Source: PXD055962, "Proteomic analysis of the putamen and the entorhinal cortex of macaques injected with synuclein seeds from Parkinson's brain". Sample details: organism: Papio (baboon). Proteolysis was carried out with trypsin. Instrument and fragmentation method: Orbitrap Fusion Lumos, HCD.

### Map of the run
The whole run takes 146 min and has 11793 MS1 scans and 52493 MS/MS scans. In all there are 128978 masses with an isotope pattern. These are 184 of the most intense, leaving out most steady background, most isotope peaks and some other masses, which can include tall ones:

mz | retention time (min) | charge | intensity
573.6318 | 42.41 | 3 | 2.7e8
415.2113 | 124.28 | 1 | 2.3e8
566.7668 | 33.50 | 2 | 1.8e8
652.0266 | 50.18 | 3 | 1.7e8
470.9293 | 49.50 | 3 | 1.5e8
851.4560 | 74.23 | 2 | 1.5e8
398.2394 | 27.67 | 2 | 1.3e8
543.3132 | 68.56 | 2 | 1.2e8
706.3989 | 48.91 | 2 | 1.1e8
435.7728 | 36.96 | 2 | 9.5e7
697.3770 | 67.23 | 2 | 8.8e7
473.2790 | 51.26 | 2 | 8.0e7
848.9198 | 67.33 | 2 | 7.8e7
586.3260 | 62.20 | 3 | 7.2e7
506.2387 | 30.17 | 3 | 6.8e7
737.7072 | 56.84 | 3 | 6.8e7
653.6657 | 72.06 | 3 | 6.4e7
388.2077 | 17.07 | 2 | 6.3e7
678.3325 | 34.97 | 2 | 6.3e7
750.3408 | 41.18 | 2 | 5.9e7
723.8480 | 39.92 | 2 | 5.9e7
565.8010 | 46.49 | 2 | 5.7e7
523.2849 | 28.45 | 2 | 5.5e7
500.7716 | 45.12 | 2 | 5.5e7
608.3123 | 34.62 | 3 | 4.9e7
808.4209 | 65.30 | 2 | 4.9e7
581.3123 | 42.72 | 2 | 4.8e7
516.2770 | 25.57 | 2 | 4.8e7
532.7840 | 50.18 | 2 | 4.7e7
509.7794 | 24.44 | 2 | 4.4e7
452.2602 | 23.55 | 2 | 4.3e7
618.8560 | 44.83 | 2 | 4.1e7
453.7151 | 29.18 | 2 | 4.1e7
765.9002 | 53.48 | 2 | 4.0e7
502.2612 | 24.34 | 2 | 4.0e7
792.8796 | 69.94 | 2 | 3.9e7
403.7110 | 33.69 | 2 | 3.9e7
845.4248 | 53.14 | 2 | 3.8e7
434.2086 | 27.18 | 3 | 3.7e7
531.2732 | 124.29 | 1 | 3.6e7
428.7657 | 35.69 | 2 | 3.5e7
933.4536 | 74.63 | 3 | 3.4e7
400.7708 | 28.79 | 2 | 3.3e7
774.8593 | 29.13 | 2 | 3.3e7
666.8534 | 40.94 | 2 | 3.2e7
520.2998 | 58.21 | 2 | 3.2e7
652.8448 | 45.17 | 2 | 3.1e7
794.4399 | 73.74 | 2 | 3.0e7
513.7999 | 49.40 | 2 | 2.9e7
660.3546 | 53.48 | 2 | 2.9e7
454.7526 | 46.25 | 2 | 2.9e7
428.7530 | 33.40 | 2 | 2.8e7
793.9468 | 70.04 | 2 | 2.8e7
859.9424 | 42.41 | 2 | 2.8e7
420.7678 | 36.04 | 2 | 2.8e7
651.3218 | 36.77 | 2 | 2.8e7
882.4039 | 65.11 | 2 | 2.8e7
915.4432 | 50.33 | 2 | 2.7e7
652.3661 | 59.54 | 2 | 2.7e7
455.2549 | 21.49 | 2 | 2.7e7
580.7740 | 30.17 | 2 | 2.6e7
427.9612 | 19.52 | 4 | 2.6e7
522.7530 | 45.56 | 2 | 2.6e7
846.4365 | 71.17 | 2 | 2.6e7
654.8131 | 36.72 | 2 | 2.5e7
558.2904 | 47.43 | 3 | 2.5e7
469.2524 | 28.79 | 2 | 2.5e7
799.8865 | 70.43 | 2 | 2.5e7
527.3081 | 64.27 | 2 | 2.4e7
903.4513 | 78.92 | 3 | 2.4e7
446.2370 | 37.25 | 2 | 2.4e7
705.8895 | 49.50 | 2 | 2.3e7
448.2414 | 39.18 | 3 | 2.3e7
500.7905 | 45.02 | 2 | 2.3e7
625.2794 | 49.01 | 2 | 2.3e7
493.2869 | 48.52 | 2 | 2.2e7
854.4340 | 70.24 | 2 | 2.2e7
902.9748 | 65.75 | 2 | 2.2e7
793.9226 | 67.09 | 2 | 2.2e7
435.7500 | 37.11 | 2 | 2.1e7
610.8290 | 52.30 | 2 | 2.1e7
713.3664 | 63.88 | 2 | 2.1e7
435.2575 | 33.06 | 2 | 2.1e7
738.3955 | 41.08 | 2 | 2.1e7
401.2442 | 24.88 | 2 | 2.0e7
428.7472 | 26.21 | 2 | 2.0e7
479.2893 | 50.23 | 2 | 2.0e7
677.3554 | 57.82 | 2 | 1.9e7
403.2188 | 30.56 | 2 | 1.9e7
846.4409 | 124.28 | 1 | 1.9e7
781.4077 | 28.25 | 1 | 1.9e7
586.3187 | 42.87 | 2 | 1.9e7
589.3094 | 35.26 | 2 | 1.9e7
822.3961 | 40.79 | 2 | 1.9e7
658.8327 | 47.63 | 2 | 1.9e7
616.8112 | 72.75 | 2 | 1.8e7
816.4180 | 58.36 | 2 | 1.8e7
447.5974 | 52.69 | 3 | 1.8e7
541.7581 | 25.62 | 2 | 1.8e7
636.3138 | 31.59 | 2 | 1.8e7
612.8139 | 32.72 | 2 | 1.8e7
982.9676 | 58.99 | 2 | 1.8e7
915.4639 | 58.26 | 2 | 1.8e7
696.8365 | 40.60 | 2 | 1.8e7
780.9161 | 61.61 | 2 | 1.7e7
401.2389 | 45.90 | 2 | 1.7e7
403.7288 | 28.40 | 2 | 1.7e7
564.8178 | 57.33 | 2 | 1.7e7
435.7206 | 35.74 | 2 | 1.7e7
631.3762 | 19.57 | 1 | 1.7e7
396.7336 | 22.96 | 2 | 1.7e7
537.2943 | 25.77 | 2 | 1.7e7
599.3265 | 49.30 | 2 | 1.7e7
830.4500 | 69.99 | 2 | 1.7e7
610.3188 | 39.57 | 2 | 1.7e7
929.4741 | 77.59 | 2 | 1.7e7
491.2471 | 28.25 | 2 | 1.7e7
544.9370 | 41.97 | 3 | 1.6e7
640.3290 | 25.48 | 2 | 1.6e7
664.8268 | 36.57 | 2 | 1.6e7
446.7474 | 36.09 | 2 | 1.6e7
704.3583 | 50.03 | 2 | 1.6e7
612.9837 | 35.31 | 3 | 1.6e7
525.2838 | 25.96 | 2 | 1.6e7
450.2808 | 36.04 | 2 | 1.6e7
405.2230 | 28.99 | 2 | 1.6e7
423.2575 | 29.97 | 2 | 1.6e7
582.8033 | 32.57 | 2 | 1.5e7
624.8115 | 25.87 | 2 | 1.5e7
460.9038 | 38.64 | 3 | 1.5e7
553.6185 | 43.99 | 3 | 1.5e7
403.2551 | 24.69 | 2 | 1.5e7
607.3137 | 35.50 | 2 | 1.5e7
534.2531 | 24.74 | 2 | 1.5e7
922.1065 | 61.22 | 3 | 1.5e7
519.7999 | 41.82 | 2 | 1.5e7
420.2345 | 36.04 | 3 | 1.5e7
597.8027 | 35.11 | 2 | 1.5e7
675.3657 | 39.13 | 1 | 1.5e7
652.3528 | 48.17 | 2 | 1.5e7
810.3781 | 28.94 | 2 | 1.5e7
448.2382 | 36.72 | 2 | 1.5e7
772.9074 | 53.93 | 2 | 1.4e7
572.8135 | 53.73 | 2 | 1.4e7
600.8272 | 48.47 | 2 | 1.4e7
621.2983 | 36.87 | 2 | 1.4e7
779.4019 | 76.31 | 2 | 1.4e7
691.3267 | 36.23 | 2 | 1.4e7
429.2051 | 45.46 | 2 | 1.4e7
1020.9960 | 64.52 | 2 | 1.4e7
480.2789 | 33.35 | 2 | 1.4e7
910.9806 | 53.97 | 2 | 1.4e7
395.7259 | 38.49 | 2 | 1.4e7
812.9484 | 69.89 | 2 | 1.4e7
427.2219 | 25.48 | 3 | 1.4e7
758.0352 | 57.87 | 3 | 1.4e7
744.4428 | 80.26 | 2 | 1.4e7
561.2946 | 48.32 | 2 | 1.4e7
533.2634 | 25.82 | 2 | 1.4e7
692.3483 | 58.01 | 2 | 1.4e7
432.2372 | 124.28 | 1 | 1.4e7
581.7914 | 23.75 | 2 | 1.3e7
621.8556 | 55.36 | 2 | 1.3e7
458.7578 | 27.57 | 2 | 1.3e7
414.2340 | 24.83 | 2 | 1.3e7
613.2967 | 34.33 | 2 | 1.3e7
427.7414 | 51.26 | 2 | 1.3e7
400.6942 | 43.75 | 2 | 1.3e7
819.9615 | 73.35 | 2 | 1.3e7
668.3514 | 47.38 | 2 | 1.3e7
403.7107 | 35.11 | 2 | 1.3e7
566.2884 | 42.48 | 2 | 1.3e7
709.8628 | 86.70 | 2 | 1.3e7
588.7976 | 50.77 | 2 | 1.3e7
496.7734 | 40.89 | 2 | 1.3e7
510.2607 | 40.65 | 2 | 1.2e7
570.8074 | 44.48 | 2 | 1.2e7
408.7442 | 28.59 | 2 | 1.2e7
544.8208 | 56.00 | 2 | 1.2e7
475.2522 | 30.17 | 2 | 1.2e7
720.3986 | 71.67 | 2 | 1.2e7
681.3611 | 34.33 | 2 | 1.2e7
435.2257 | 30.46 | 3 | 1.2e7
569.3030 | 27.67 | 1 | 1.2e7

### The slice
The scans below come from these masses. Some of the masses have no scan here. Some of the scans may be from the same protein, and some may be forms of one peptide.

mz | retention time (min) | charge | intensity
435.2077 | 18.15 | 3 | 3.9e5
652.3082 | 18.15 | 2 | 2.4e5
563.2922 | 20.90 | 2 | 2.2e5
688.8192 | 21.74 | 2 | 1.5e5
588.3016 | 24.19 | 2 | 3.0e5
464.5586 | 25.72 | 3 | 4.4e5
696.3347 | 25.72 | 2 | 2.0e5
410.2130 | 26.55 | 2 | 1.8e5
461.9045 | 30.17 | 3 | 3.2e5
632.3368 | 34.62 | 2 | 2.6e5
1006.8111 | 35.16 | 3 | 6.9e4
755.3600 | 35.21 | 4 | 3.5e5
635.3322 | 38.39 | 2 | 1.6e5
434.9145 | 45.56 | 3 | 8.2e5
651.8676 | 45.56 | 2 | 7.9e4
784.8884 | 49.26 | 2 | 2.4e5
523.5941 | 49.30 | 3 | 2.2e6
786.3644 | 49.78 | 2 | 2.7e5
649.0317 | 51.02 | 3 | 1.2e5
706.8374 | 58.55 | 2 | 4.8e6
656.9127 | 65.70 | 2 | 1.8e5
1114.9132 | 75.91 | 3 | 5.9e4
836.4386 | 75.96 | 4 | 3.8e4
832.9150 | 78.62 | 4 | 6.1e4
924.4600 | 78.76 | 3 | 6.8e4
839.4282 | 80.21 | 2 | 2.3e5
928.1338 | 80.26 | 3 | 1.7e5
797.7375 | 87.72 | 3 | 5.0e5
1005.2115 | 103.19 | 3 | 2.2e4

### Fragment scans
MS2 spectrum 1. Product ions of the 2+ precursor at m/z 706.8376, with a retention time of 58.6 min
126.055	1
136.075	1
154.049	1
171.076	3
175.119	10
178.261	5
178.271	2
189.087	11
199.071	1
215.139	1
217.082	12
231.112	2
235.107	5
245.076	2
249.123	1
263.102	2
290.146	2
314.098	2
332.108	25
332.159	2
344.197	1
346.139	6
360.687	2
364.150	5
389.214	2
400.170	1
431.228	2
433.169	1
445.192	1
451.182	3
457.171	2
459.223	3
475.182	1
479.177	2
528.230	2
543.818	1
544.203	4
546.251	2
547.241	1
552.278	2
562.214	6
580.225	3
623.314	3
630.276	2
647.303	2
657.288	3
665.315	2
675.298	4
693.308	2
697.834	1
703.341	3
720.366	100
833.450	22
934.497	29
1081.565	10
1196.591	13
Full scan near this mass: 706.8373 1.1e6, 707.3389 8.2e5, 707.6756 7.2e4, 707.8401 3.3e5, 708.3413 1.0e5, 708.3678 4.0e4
Match: SEDFTLPAYVDR
Match probability: 99%
Competing matches: none
Source protein: Cytochrome c oxidase subunit 4 isoform 1, mitochondrial (A0A8I5NLI3, Papio anubis)
Ions assigned:
immonium Y: 136.075
y(1): 175.119
a(2): 189.087
b(2)-H2O: 199.071
internal-TL: 215.139
b(2): 217.082
internal-FT-H2O: 231.112
internal-AY: 235.107
internal-ED: 245.076
internal-FT: 249.123
internal-DF: 263.102
y(2): 290.146
b(3)-H2O: 314.098
b(3): 332.108
internal-PAY: 332.159
internal-DFT-H2O: 346.139
y(6)(2+): 360.687
internal-DFT: 364.150
y(3): 389.214
internal-PAYV: 431.228
a(4): 451.182
b(4): 479.177
internal-PAYVD: 546.251
y(4): 552.278
b(5)-H2O: 562.214
b(5): 580.225
y(5): 623.314
a(6): 665.315
b(6)-H2O: 675.298
b(6): 693.308
precursor-H2O(2+): 697.834
y(6)-NH3: 703.341
y(6): 720.366
y(7): 833.450
y(8): 934.497
y(9): 1081.565
y(10): 1196.591

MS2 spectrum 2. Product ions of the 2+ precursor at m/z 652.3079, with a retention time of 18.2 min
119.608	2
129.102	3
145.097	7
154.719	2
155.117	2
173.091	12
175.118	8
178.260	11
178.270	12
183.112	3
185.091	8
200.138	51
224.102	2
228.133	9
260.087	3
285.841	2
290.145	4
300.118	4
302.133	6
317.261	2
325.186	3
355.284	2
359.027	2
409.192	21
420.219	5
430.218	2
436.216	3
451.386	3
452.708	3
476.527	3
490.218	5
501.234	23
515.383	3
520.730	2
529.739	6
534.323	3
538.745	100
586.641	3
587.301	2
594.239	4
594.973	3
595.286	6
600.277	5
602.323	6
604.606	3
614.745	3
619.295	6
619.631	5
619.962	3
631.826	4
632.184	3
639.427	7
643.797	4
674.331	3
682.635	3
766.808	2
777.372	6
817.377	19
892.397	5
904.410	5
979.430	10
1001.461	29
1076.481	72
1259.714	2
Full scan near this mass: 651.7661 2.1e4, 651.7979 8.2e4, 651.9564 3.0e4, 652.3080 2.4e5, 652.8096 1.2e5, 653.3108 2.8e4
Match: NLPSDTEKEDR
Match probability: 99%
Competing matches: none
Source protein: Reticulon (RTN4, A0A096N0R3, Papio anubis)
Ions assigned:
y(1): 175.118
internal-PS: 185.091
a(2): 200.138
b(2): 228.133
y(2): 290.145
internal-PSD: 300.118
b(3): 325.186
y(8)(2+): 490.218
y(9)-H2O(2+): 529.739
y(9)(2+): 538.745
y(10)(2+): 595.286
precursor-NH3(2+): 643.797
y(6): 777.372
y(7): 892.397
y(8): 979.430
y(9): 1076.481

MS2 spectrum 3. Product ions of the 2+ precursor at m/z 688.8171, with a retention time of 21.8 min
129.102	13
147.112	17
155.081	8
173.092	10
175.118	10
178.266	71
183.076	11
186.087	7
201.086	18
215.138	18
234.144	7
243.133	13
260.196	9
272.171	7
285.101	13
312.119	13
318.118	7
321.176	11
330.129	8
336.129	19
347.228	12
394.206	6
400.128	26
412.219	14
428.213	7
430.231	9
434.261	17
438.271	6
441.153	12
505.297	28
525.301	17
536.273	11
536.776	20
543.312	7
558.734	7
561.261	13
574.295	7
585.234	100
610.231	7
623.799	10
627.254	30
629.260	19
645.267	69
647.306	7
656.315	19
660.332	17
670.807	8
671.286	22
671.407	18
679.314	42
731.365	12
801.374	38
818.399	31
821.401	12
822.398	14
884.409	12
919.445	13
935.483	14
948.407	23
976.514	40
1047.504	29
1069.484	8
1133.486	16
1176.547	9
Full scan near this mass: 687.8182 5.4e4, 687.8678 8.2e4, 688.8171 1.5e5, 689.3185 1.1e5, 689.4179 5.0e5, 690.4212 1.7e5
Match: EAEAGTSAVQEER
Match probability: 99%
Competing matches: none
Source protein: PHD finger protein 24 (PHF24, A0A096P197, Papio anubis)
Ions assigned:
a(2): 173.092
y(1): 175.118
b(2)-H2O: 183.076
b(2): 201.086
b(3)-H2O: 312.119
b(3): 330.129
internal-AVQE: 428.213
y(4): 561.261
y(5): 660.332
y(6): 731.365
y(7)-NH3: 801.374
y(7): 818.399
y(8): 919.445
y(10): 1047.504
y(11): 1176.547

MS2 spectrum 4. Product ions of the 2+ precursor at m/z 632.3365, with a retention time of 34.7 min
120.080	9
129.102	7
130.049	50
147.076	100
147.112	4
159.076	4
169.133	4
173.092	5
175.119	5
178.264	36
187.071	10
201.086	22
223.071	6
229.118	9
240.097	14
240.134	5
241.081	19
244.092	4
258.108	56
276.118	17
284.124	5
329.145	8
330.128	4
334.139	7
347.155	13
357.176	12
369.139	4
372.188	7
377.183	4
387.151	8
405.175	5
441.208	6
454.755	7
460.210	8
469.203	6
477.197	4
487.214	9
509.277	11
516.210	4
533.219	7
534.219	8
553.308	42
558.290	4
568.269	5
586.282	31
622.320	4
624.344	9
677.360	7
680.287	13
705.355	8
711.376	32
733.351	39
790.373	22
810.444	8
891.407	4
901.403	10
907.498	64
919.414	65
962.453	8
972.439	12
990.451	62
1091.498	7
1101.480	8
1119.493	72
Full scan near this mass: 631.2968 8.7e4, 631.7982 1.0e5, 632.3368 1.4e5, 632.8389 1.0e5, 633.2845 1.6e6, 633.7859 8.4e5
Match: LDQPVSAPPSPR
Match probability: 99%
Competing matches: none
Source protein: Coiled-coil domain containing 6 (CCDC6, A0A096P566, Papio anubis)
Ions assigned:
y(1): 175.119
b(2): 229.118
b(3): 357.176
y(10)-H2O(2+): 509.277
b(6)-H2O: 622.320
y(6): 624.344
y(8): 810.444
y(9): 907.498

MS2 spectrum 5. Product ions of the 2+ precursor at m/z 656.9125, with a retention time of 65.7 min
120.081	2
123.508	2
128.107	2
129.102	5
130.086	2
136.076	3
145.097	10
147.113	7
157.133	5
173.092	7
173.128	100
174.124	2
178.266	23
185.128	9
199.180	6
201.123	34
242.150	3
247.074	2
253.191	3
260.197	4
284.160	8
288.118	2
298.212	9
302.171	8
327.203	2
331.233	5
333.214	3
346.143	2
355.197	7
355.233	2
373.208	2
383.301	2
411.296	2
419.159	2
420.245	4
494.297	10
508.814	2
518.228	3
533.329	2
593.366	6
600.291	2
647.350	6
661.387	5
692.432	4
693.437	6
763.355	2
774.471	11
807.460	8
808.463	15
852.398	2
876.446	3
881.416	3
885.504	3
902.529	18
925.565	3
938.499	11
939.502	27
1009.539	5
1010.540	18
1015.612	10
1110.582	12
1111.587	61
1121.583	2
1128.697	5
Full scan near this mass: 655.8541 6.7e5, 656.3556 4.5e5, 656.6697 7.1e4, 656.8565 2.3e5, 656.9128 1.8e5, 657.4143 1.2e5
Match: LALIQLQISSVK
Match probability: 99%
Competing matches: none
Source protein: Omega-amidase NIT2 (A0A2I3M134, Papio anubis)
Ions assigned:
y(1)-H2O: 129.102
y(1)-NH3: 130.086
y(1): 147.113
a(2): 157.133
b(2): 185.128
b(3): 298.212
y(3): 333.214
a(4): 383.301
b(4): 411.296
y(4): 420.245
y(5): 533.329
y(6): 661.387
y(7): 774.471
y(8)-NH3: 885.504
y(8): 902.529
y(9): 1015.612
y(10): 1128.697
Likely interfering peptide: TVTAMDVVYALK (2+), giving b(2) 201.123, y(2) 260.197, b(3) 302.171, y(3) 331.233, b(4) 373.208, y(4) 494.297, y(5) 593.366, y(6) 692.432, y(7) 807.460, y(8) 938.499, y(9) 1009.539, y(10) 1110.582

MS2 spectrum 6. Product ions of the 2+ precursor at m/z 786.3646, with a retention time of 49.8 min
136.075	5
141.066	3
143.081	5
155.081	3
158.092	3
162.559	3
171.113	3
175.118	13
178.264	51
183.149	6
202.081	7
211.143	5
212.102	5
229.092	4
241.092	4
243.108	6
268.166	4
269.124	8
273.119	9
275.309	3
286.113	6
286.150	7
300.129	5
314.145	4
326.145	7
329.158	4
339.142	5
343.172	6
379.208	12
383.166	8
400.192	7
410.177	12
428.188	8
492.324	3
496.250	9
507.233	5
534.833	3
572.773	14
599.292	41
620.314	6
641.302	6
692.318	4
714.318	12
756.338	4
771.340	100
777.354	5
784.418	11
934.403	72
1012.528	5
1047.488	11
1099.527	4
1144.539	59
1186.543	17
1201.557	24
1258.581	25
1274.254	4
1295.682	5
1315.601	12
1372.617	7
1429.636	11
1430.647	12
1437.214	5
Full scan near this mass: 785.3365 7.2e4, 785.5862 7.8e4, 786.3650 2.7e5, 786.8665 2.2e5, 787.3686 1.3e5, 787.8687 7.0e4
Match: AAGGGGGPLYGDGYGFR
Match probability: 99%
Competing matches: none
Source protein: SRC kinase signaling inhibitor 1 (SRCIN1, A0A096P567, Papio anubis)
Ions assigned:
immonium Y: 136.075
b(2): 143.081
internal-GP: 155.081
y(1)-NH3: 158.092
y(1): 175.118
internal-PL-CO: 183.149
internal-PL: 211.143
internal-GGP: 212.102
internal-GGGG: 229.092
internal-AGGG: 243.108
internal-GPL: 268.166
internal-GGGP: 269.124
a(5): 286.150
b(5): 314.145
y(3): 379.208
a(7): 400.192
b(7)-H2O: 410.177
b(7): 428.188
b(8)-H2O: 507.233
y(10)(2+): 572.773
y(5): 599.292
b(9)-H2O: 620.314
y(6): 714.318
y(7): 771.340
precursor-H2O(2+): 777.354
y(8): 934.403
y(9): 1047.488
y(10): 1144.539
y(11): 1201.557
y(12): 1258.581
y(13): 1315.601
y(14): 1372.617
y(15): 1429.636
y(15) 13C: 1430.647

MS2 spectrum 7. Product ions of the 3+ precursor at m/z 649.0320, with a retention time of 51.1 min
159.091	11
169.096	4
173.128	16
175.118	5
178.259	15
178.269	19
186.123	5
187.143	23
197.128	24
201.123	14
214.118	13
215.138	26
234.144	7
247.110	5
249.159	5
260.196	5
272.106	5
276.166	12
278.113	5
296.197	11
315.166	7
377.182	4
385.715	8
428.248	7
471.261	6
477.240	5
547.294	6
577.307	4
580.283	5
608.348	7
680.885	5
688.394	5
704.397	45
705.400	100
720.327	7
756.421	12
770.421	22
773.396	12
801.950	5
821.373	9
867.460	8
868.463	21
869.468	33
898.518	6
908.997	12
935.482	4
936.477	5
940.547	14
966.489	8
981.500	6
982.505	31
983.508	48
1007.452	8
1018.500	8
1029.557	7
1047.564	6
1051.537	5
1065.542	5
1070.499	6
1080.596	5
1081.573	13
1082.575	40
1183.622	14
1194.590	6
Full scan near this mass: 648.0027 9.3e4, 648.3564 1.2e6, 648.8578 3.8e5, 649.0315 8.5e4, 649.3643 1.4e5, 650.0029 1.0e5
Match: KDVLETFTIKPC[Propionamide]PAAIK
Match probability: 35%
Competing matches: none
Source protein: Tetraspanin (CD9, A0A2I3N1K6, Papio anubis), if the peptide is right
Ions assigned:
y(2): 260.196
y(7)(2+): 385.715
y(12)(2+): 680.885
y(7): 770.421
y(14)(2+): 801.950
y(8): 898.518
y(16)(2+): 908.997
b(9)-H2O: 1029.557
b(9): 1047.564

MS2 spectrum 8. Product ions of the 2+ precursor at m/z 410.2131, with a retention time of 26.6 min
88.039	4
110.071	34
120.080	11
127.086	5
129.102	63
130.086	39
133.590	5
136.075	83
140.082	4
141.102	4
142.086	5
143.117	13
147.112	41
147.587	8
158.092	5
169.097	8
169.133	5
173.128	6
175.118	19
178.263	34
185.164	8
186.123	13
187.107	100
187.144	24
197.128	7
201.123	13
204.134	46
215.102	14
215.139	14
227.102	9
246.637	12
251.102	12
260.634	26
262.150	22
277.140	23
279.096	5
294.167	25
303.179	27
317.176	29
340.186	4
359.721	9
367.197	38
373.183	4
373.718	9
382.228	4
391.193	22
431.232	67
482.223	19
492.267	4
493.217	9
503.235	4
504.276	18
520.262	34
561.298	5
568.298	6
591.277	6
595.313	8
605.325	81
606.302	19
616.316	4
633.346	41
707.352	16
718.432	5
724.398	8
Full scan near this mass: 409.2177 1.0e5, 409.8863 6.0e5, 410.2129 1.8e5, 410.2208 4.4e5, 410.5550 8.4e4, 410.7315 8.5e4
Match: DVTLESR
Match probability: 95%
Competing matches: none
Source protein: Serine--tRNA ligase, cytoplasmic (SARS1, A0A2I3MLZ3, Papio anubis)
Ions assigned:
a(1): 88.039
y(1)-NH3: 158.092
y(1): 175.118
a(2): 187.107
b(2): 215.102
y(2): 262.150
y(3)-H2O: 373.183
y(3): 391.193
y(4): 504.276
y(5): 605.325
Likely interfering peptide: HRPELIDYGK (3+), giving y(1) 147.112, y(2) 204.134, b(2) 294.167, y(3) 367.197, y(4) 482.223, b(4) 520.262, b(5) 633.346

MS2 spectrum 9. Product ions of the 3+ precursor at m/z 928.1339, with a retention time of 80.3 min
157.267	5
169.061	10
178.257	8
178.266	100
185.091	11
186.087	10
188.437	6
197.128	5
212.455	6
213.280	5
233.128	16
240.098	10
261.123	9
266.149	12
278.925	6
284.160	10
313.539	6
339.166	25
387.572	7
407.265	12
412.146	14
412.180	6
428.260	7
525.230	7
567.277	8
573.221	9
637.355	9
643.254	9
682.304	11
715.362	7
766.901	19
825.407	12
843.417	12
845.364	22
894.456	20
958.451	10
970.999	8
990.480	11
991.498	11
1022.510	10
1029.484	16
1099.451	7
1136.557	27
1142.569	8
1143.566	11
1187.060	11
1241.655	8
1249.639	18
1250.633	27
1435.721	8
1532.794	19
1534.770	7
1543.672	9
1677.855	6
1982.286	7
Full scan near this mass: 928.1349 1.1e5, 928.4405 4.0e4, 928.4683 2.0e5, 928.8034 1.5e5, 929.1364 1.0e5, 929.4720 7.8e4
Match: GQLTTDQVFPYPSVLNQEQTEFLK
Match probability: 90%
Competing matches: none
Source protein: Very long-chain specific acyl-CoA dehydrogenase, mitochondrial (ACADVL, A0A096P2M9, Papio anubis)
Ions assigned:
b(2)-NH3: 169.061
b(2): 186.087
internal-PSV-H2O: 266.149
internal-PSV: 284.160
y(3): 407.265
y(5): 637.355
y(13)(2+): 766.901
b(8)-H2O: 825.407
b(8): 843.417
y(7): 894.456
b(9): 990.480
y(8): 1022.510
y(9): 1136.557
y(10): 1249.639
y(10) 13C: 1250.633
y(13): 1532.794
y(14)-H2O: 1677.855

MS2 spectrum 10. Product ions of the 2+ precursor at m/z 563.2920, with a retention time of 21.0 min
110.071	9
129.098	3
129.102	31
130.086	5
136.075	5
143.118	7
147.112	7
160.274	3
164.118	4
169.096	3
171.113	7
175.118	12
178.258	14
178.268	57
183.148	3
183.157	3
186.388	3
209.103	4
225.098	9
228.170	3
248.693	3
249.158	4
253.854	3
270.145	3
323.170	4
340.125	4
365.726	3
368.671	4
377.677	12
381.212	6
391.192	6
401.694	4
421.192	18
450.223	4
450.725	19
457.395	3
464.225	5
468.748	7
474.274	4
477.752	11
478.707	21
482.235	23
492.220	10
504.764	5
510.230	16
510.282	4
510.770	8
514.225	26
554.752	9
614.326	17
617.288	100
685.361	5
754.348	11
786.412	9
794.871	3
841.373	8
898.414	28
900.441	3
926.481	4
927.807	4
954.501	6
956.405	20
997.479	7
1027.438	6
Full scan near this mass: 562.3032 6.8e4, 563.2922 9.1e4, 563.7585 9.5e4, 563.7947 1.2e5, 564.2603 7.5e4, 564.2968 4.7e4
Match: unidentified

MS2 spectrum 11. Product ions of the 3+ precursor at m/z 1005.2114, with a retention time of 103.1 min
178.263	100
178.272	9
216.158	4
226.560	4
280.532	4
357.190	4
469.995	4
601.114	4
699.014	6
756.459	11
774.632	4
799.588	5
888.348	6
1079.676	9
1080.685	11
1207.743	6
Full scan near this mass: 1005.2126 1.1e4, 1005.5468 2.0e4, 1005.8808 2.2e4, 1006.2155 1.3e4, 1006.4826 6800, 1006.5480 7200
Match: EQYEQILAFVQGTVAEGAPIIPISAQLK
Match probability: 60%
Competing matches: none
Source protein: protein-synthesizing GTPase (A0A096MTI3, Papio anubis), if the peptide is right
Ions assigned:
y(7): 756.459
y(10): 1079.676
y(10) 13C: 1080.685
y(12): 1207.743

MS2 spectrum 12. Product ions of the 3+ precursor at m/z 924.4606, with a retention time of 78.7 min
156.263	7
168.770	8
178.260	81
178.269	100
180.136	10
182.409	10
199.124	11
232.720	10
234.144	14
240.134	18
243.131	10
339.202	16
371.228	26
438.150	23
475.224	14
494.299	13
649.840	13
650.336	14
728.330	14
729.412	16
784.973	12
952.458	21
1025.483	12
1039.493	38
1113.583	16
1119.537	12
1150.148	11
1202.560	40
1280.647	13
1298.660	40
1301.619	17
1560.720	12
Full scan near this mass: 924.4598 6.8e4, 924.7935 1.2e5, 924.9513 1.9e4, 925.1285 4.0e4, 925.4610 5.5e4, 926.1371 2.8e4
Match: EKIPLQMEELSTAVYSDDDLFLSK
Match probability: 90%
Competing matches: none
Source protein: Reticulon (RTN4, A0A096N0R3, Papio anubis)
Ions assigned:
y(2): 234.144
b(2)-H2O: 240.134
internal-EL: 243.131
internal-PLQ: 339.202
b(3): 371.228
y(4): 494.299
b(11)(2+): 649.840
b(11)(2+) 13C: 650.336
internal-PLQMEE: 728.330
y(8): 952.458
b(18)(2+): 1025.483
y(9): 1039.493
y(10): 1202.560
b(11)-H2O: 1280.647
b(11): 1298.660
y(11): 1301.619
y(14): 1560.720

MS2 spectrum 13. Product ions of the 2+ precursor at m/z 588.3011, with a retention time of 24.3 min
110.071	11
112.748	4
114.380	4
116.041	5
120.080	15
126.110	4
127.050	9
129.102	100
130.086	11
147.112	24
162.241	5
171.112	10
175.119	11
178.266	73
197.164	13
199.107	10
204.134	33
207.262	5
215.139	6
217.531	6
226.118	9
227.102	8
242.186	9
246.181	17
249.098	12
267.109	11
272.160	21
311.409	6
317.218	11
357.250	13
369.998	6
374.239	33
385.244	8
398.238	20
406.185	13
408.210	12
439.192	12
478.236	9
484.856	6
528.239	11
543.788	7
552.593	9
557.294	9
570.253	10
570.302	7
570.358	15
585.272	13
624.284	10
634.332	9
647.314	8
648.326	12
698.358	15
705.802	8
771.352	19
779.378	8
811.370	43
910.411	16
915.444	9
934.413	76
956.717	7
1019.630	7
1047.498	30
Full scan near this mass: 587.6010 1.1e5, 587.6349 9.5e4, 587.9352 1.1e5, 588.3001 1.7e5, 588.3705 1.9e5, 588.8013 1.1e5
Match: KIYFTDSSSK
Match probability: 95%
Competing matches: none
Source protein: Adipocyte plasma membrane-associated protein (APMAP, A0A8I5NIL8, Papio anubis)
Ions assigned:
immonium F: 120.080
y(1)-H2O: 129.102
y(1)-NH3: 130.086
y(1): 147.112
b(2): 242.186
y(4): 408.210
y(6): 624.284
y(7): 771.352
y(8): 934.413
y(9): 1047.498

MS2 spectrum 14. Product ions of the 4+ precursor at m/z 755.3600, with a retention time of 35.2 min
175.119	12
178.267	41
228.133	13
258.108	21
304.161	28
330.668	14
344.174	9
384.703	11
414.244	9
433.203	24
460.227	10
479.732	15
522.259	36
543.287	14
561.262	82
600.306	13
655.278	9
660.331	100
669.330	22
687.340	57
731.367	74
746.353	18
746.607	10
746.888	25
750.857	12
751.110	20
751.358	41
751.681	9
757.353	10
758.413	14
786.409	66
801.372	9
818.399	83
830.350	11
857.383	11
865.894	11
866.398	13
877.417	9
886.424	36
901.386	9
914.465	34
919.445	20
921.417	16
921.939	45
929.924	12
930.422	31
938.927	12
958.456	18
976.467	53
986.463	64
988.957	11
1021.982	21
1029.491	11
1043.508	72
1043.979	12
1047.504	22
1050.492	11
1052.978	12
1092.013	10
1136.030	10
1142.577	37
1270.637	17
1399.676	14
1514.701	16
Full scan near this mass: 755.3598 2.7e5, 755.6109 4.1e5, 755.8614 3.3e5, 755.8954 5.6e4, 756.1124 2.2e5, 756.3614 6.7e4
Relative to scan 3, this peptide measures about 1641.79 Da heavier. The peaks in common include that scan's y(1), y(4), y(5), y(6), y(7), y(8) and y(10).
Match: RGTVEGSVQEVQEDKEAEAGTSAVQEER
Match probability: 99%
Competing matches: none
Source protein: PHD finger protein 24 (PHF24, A0A096P197, Papio anubis)
Ions assigned:
y(1): 175.119
internal-VQ: 228.133
internal-QE: 258.108
y(2): 304.161
y(5)(2+): 330.668
b(7)(2+): 344.174
b(8)-H2O(2+): 384.703
b(4): 414.244
y(3): 433.203
y(8)(2+): 460.227
y(9)-H2O(2+): 479.732
b(10)(2+): 522.259
b(5): 543.287
y(4): 561.262
b(6): 600.306
y(5): 660.331
b(7)-H2O: 669.330
b(7): 687.340
y(6): 731.367
precursor-H2O(4+): 750.857
precursor-NH3(4+): 751.110
precursor-NH3(4+) 13C: 751.358
a(8): 758.413
b(8): 786.409
y(7)-NH3: 801.372
y(7): 818.399
y(16)-H2O(2+): 865.894
y(16)-H2O(2+) 13C: 866.398
b(16)-H2O(2+): 877.417
b(16)(2+): 886.424
b(9): 914.465
y(8): 919.445
b(17)(2+): 921.939
y(17)-H2O(2+): 929.924
y(17)-NH3(2+): 930.422
y(17)(2+): 938.927
y(9)-H2O: 958.456
y(9): 976.467
b(18)(2+): 986.463
b(19)(2+): 1021.982
y(10)-H2O: 1029.491
b(10): 1043.508
y(19)-H2O(2+): 1043.979
y(10): 1047.504
b(20)(2+): 1050.492
y(19)(2+): 1052.978
b(21)-H2O(2+): 1092.013
b(11): 1142.577
b(12): 1270.637
b(13): 1399.676
b(14): 1514.701

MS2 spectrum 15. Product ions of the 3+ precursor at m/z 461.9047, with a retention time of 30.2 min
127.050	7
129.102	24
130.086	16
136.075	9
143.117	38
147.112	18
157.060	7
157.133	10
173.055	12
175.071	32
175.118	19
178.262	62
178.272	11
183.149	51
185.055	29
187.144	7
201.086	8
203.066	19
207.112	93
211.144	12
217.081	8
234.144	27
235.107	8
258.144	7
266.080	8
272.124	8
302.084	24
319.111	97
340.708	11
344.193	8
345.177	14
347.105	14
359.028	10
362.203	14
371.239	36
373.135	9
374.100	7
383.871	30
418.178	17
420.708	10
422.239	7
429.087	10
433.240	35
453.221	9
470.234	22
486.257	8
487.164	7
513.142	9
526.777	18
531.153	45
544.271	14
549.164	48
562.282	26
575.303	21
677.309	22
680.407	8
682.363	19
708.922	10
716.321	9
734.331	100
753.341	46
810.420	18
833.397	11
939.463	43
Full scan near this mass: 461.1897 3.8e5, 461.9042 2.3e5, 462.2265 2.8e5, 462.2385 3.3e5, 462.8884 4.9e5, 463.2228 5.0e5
Match: SFPIEQSSHPVR
Match probability: 99%
Competing matches: none
Source protein: WD repeat-containing protein 13 (WDR13, A0A096MSK4, Papio anubis)
Ions assigned:
y(1): 175.118
a(2): 207.112
b(2): 235.107
y(3): 371.239
y(10)(3+): 383.871
y(8)(2+): 470.234
y(9)(2+): 526.777
y(10)(2+): 575.303
y(6): 682.363
y(7): 810.420
y(8): 939.463

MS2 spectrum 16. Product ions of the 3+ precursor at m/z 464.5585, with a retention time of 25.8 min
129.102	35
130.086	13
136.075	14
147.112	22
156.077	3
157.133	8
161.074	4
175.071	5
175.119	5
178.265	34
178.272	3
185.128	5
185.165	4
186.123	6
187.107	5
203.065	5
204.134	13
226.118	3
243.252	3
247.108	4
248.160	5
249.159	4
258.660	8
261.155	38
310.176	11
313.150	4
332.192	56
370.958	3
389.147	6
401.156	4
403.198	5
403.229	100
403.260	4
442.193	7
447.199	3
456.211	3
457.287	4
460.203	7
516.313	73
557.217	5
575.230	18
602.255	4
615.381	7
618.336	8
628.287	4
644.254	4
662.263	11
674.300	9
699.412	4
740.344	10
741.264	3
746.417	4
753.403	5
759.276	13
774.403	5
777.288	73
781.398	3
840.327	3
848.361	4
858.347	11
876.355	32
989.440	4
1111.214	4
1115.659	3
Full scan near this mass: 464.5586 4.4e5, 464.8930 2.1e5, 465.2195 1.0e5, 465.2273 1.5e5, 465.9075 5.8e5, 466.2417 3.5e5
Match: DSKEDSDVLAAGGK
Match probability: 99%
Competing matches: none
Source protein: Reticulon (RTN4, A0A096N0R3, Papio anubis)
Ions assigned:
y(1)-H2O: 129.102
y(1)-NH3: 130.086
y(1): 147.112
internal-LA-CO: 157.133
a(2): 175.071
internal-LA: 185.128
y(2)-H2O: 186.123
y(2)-NH3: 187.107
b(2): 203.065
y(2): 204.134
y(6)(2+): 258.660
y(3): 261.155
b(3)-H2O: 313.150
y(4): 332.192
b(7)(2+): 389.147
y(5): 403.229
b(4)-H2O: 442.193
b(4): 460.203
y(6): 516.313
b(5)-H2O: 557.217
b(5): 575.230
y(7): 615.381
b(6)-H2O: 644.254
b(6): 662.263
b(7)-H2O: 759.276
b(7): 777.288
a(8): 848.361
b(8)-H2O: 858.347
b(8): 876.355
b(9): 989.440

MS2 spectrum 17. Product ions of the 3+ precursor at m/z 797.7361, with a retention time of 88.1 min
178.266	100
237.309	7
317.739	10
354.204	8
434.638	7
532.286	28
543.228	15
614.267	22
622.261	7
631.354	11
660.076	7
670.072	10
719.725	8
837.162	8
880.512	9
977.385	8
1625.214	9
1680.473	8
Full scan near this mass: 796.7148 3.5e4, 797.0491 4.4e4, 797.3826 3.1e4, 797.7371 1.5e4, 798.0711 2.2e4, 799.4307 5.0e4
Match: no confident match

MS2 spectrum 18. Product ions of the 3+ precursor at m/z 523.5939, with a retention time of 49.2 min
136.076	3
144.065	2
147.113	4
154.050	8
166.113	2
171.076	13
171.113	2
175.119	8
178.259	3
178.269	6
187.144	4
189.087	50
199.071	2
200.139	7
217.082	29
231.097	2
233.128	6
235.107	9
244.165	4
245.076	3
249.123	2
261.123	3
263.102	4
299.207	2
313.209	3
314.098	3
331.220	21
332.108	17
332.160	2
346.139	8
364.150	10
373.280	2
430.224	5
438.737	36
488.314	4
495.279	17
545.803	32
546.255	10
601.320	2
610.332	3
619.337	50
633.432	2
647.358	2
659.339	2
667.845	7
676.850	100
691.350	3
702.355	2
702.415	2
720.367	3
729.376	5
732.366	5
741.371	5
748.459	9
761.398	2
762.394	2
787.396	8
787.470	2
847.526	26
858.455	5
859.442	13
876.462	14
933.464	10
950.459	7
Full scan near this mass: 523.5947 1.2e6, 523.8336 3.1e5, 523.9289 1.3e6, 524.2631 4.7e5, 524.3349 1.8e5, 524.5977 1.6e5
Against scan 1, the neutral mass is about 156.10 Da heavier. Shared peaks include that scan's b(2), b(3) and y(1). Shifted by that mass, divided by the ion's charge: that scan's y(6) to 876.462 (y(7) here), y(6)(2+) to 438.737 (y(7)(2+) here).
Match: SEDFTLPAYVDRR
Match probability: 99%
Competing matches: none
Source protein: Cytochrome c oxidase subunit 4 isoform 1, mitochondrial (A0A8I5NLI3, Papio anubis)
Ions assigned:
immonium Y: 136.076
y(2)(2+): 166.113
y(1): 175.119
a(2): 189.087
b(2)-H2O: 199.071
b(2): 217.082
internal-AY: 235.107
internal-ED: 245.076
internal-FT: 249.123
internal-DF: 263.102
y(2)-H2O: 313.209
b(3)-H2O: 314.098
y(2): 331.220
b(3): 332.108
internal-PAY: 332.160
internal-DFT-H2O: 346.139
internal-DFT: 364.150
y(7)-NH3(2+): 430.224
y(7)(2+): 438.737
y(8)(2+): 495.279
y(9)(2+): 545.803
internal-PAYVD: 546.255
y(10)-H2O(2+): 610.332
y(10)(2+): 619.337
y(11)-H2O(2+): 667.845
y(11)(2+): 676.850
y(5)-NH3: 691.350
internal-PAYVDR: 702.355
y(12)-H2O(2+): 732.366
y(12)(2+): 741.371
y(6)-H2O: 761.398
y(6)-NH3: 762.394
y(7)-H2O: 858.455
y(7)-NH3: 859.442
y(7): 876.462
Likely interfering peptide: AKVDFILLK (2+), giving y(1) 147.113, b(2) 200.139, b(3) 299.207, y(3) 373.280, y(5) 633.432, y(6) 748.459, b(7) 787.470, y(7) 847.526

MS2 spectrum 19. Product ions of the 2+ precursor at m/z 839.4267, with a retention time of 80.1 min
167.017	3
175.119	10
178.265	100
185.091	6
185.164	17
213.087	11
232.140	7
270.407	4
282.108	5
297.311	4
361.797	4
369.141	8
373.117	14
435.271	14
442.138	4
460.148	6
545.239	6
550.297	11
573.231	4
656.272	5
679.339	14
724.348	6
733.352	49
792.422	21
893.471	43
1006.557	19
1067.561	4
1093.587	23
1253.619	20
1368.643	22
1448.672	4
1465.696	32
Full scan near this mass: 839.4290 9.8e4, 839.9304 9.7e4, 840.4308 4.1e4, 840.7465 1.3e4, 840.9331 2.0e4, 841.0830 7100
Match: VIPDC[Carbamidomethyl]SLTLEDFLR
Match probability: 99%
Competing matches: none
Source protein: PHD finger protein 24 (PHF24, A0A096P197, Papio anubis)
Ions assigned:
y(1): 175.119
internal-PD-CO: 185.091
a(2): 185.164
internal-PD: 213.087
internal-PDC[Carbamidomethyl]: 373.117
y(3): 435.271
internal-PDC[Carbamidomethyl]S: 460.148
y(4): 550.297
internal-PDC[Carbamidomethyl]SL: 573.231
y(5): 679.339
y(12)-H2O(2+): 724.348
y(12)(2+): 733.352
y(6): 792.422
y(7): 893.471
y(8): 1006.557
y(9): 1093.587
y(10): 1253.619
y(11): 1368.643
y(12)-NH3: 1448.672
y(12): 1465.696

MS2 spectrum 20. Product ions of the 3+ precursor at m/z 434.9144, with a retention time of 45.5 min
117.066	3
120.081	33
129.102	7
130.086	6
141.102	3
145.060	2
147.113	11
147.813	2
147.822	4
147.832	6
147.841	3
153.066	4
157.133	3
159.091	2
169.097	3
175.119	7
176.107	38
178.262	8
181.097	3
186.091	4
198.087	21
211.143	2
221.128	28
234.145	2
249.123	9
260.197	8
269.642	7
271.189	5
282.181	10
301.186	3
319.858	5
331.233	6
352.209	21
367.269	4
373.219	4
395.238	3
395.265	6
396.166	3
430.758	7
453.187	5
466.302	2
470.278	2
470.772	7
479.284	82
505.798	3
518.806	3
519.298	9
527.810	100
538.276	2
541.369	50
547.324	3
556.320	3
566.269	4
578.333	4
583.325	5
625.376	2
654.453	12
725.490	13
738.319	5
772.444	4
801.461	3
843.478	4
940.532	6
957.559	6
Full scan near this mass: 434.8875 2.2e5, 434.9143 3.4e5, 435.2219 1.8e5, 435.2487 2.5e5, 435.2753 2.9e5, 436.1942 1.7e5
Match: FTPPAFIRPTR
Match probability: 99%
Competing matches: none
Source protein: PHD finger protein 24 (PHF24, A0A096P197, Papio anubis)
Ions assigned:
immonium F: 120.081
internal-PA-CO: 141.102
internal-PA: 169.097
y(1): 175.119
a(2): 221.128
b(2): 249.123
y(8)(3+): 319.858
y(9)(3+): 352.209
y(3): 373.219
y(6)(2+): 395.238
y(7)(2+): 430.758
y(8)-H2O(2+): 470.278
y(8)-NH3(2+): 470.772
y(8)(2+): 479.284
y(9)-H2O(2+): 518.806
y(9)-NH3(2+): 519.298
y(9)(2+): 527.810
y(10)(2+): 578.333
y(5)-NH3: 625.376
y(6)-NH3: 772.444
y(7)-NH3: 843.478
y(8)-NH3: 940.532
y(8): 957.559

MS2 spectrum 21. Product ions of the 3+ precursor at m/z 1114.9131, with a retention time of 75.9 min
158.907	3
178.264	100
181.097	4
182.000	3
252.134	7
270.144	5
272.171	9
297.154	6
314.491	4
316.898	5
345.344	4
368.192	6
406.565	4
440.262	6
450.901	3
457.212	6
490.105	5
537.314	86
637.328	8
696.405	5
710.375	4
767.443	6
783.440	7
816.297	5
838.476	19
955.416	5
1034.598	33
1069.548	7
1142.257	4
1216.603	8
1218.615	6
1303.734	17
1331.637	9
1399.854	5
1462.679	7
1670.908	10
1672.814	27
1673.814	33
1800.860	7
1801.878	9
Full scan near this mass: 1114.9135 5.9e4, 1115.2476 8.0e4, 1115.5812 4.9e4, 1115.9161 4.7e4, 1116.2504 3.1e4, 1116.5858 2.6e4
Match: KPAAAGLSAAPVPTAPAAGAPLMDFGNDFVPPAPR
Match probability: 90%
Competing matches: none
Source protein: Reticulon (RTN4, A0A096N0R3, Papio anubis)
Ions assigned:
internal-PTA-H2O: 252.134
internal-PTA: 270.144
y(2): 272.171
internal-PAAG: 297.154
internal-PAAAG: 368.192
y(4): 440.262
internal-PLMD: 457.212
y(5): 537.314
b(8): 696.405
b(9): 767.443
y(7): 783.440
b(10): 838.476
b(12): 1034.598
y(10): 1069.548
y(11): 1216.603
b(15): 1303.734
y(12): 1331.637
y(13): 1462.679
b(20): 1670.908
y(15): 1672.814
y(15) 13C: 1673.814
y(17): 1800.860
y(17) 13C: 1801.878

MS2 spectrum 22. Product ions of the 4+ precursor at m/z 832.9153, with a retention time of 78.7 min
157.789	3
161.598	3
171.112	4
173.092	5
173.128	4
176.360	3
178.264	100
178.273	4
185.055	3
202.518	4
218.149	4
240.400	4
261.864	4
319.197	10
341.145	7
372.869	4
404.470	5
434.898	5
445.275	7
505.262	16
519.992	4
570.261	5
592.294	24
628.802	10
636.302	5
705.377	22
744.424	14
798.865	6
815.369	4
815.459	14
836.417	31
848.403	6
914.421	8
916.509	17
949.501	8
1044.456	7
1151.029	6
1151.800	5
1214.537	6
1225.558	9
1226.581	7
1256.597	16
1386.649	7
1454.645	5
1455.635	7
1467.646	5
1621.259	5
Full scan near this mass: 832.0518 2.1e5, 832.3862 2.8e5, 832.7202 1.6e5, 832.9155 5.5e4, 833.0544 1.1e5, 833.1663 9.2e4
Match: KKEPVEDDESVPENVLNFDDLTADALANLK
Match probability: 60%
Competing matches: none
Source protein: Serine--tRNA ligase, cytoplasmic (SARS1, A0A2I3MLZ3, Papio anubis), if the peptide is right
Ions assigned:
internal-PEN: 341.145
y(4): 445.275
b(10)-H2O(2+): 570.261
b(11)(2+): 628.802
y(7): 744.424
b(14)(2+): 798.865
y(8): 815.459
b(15)(2+): 848.403
y(9): 916.509
b(11): 1256.597
Likely interfering peptide: AEGSDVANAVLDGADC[Carbamidomethyl]IMLSGETAK (3+), giving y(2) 218.149, y(3) 319.197, y(5) 505.262, y(6) 592.294, y(7) 705.377, y(8) 836.417, b(10) 914.421, y(9) 949.501, y(14) 1467.646

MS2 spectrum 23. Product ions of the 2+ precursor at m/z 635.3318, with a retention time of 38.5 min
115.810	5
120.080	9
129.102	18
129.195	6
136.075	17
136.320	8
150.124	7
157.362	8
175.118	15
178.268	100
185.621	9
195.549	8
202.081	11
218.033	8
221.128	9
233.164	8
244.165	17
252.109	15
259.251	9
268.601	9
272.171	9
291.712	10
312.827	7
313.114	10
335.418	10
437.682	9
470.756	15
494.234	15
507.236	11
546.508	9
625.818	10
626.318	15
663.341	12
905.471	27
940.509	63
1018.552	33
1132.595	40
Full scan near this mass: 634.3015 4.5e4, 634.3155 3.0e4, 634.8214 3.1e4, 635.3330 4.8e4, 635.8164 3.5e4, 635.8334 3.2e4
Match: HNIEIEYVPR
Match probability: 99%
Competing matches: none
Source protein: Leucine rich repeat and Ig domain containing 1 (LINGO1, A0A096NMU9, Papio anubis)
Ions assigned:
immonium Y: 136.075
y(1): 175.118
b(2): 252.109
y(2): 272.171
b(4): 494.234
y(5): 663.341
y(7): 905.471
y(8): 1018.552
y(9): 1132.595

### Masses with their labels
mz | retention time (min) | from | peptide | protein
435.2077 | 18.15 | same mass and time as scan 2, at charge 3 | NLPSDTEKEDR | RTN4
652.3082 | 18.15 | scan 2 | NLPSDTEKEDR | RTN4
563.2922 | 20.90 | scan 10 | unknown | -
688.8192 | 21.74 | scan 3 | EAEAGTSAVQEER | PHF24
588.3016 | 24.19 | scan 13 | KIYFTDSSSK | APMAP
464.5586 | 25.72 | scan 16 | DSKEDSDVLAAGGK | RTN4
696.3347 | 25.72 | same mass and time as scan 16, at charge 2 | DSKEDSDVLAAGGK | RTN4
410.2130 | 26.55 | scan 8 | DVTLESR | SARS1
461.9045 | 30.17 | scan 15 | SFPIEQSSHPVR | WDR13
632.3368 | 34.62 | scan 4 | LDQPVSAPPSPR | CCDC6
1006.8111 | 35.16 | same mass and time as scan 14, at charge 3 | RGTVEGSVQEVQEDKEAEAGTSAVQEER | PHF24
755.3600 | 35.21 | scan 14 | RGTVEGSVQEVQEDKEAEAGTSAVQEER | PHF24
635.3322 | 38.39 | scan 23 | HNIEIEYVPR | LINGO1
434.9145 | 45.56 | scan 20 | FTPPAFIRPTR | PHF24
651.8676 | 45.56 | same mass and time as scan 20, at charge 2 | FTPPAFIRPTR | PHF24
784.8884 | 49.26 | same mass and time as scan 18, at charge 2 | SEDFTLPAYVDRR | Cytochrome c oxidase subunit 4 isoform 1, mitochondrial (A0A8I5NLI3)
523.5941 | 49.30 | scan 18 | SEDFTLPAYVDRR | Cytochrome c oxidase subunit 4 isoform 1, mitochondrial (A0A8I5NLI3)
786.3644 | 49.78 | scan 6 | AAGGGGGPLYGDGYGFR | SRCIN1
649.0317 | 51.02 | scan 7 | KDVLETFTIKPC[Propionamide]PAAIK (only a guess) | CD9, if the peptide is right
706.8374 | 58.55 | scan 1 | SEDFTLPAYVDR | Cytochrome c oxidase subunit 4 isoform 1, mitochondrial (A0A8I5NLI3)
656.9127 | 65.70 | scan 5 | LALIQLQISSVK | Omega-amidase NIT2 (A0A2I3M134)
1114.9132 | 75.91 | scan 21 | KPAAAGLSAAPVPTAPAAGAPLMDFGNDFVPPAPR | RTN4
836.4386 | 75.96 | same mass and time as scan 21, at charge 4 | KPAAAGLSAAPVPTAPAAGAPLMDFGNDFVPPAPR | RTN4
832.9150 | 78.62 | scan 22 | KKEPVEDDESVPENVLNFDDLTADALANLK (uncertain) | SARS1, if the peptide is right
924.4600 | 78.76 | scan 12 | EKIPLQMEELSTAVYSDDDLFLSK | RTN4
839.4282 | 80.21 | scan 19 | VIPDC[Carbamidomethyl]SLTLEDFLR | PHF24
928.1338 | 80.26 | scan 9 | GQLTTDQVFPYPSVLNQEQTEFLK | ACADVL
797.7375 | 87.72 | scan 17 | unknown | -
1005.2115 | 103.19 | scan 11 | EQYEQILAFVQGTVAEGAPIIPISAQLK (uncertain) | protein-synthesizing GTPase (A0A096MTI3), if the peptide is right

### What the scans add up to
- Scans 1 and 18: 2 peptides of Cytochrome c oxidase subunit 4 isoform 1, mitochondrial (A0A8I5NLI3, Papio anubis). These scans cover residues 156-168 of its 341 residues.
- Scans 2, 12, 16 and 21: 4 peptides of Reticulon (RTN4, A0A096N0R3, Papio anubis). These scans cover residues 58-92, 400-413, 828-851 and 982-992 of its 1194 residues.
- Scans 3, 14, 19 and 20: 4 peptides of PHD finger protein 24 (PHF24, A0A096P197, Papio anubis). These scans cover residues 99-126, 153-163 and 266-279 of its 454 residues.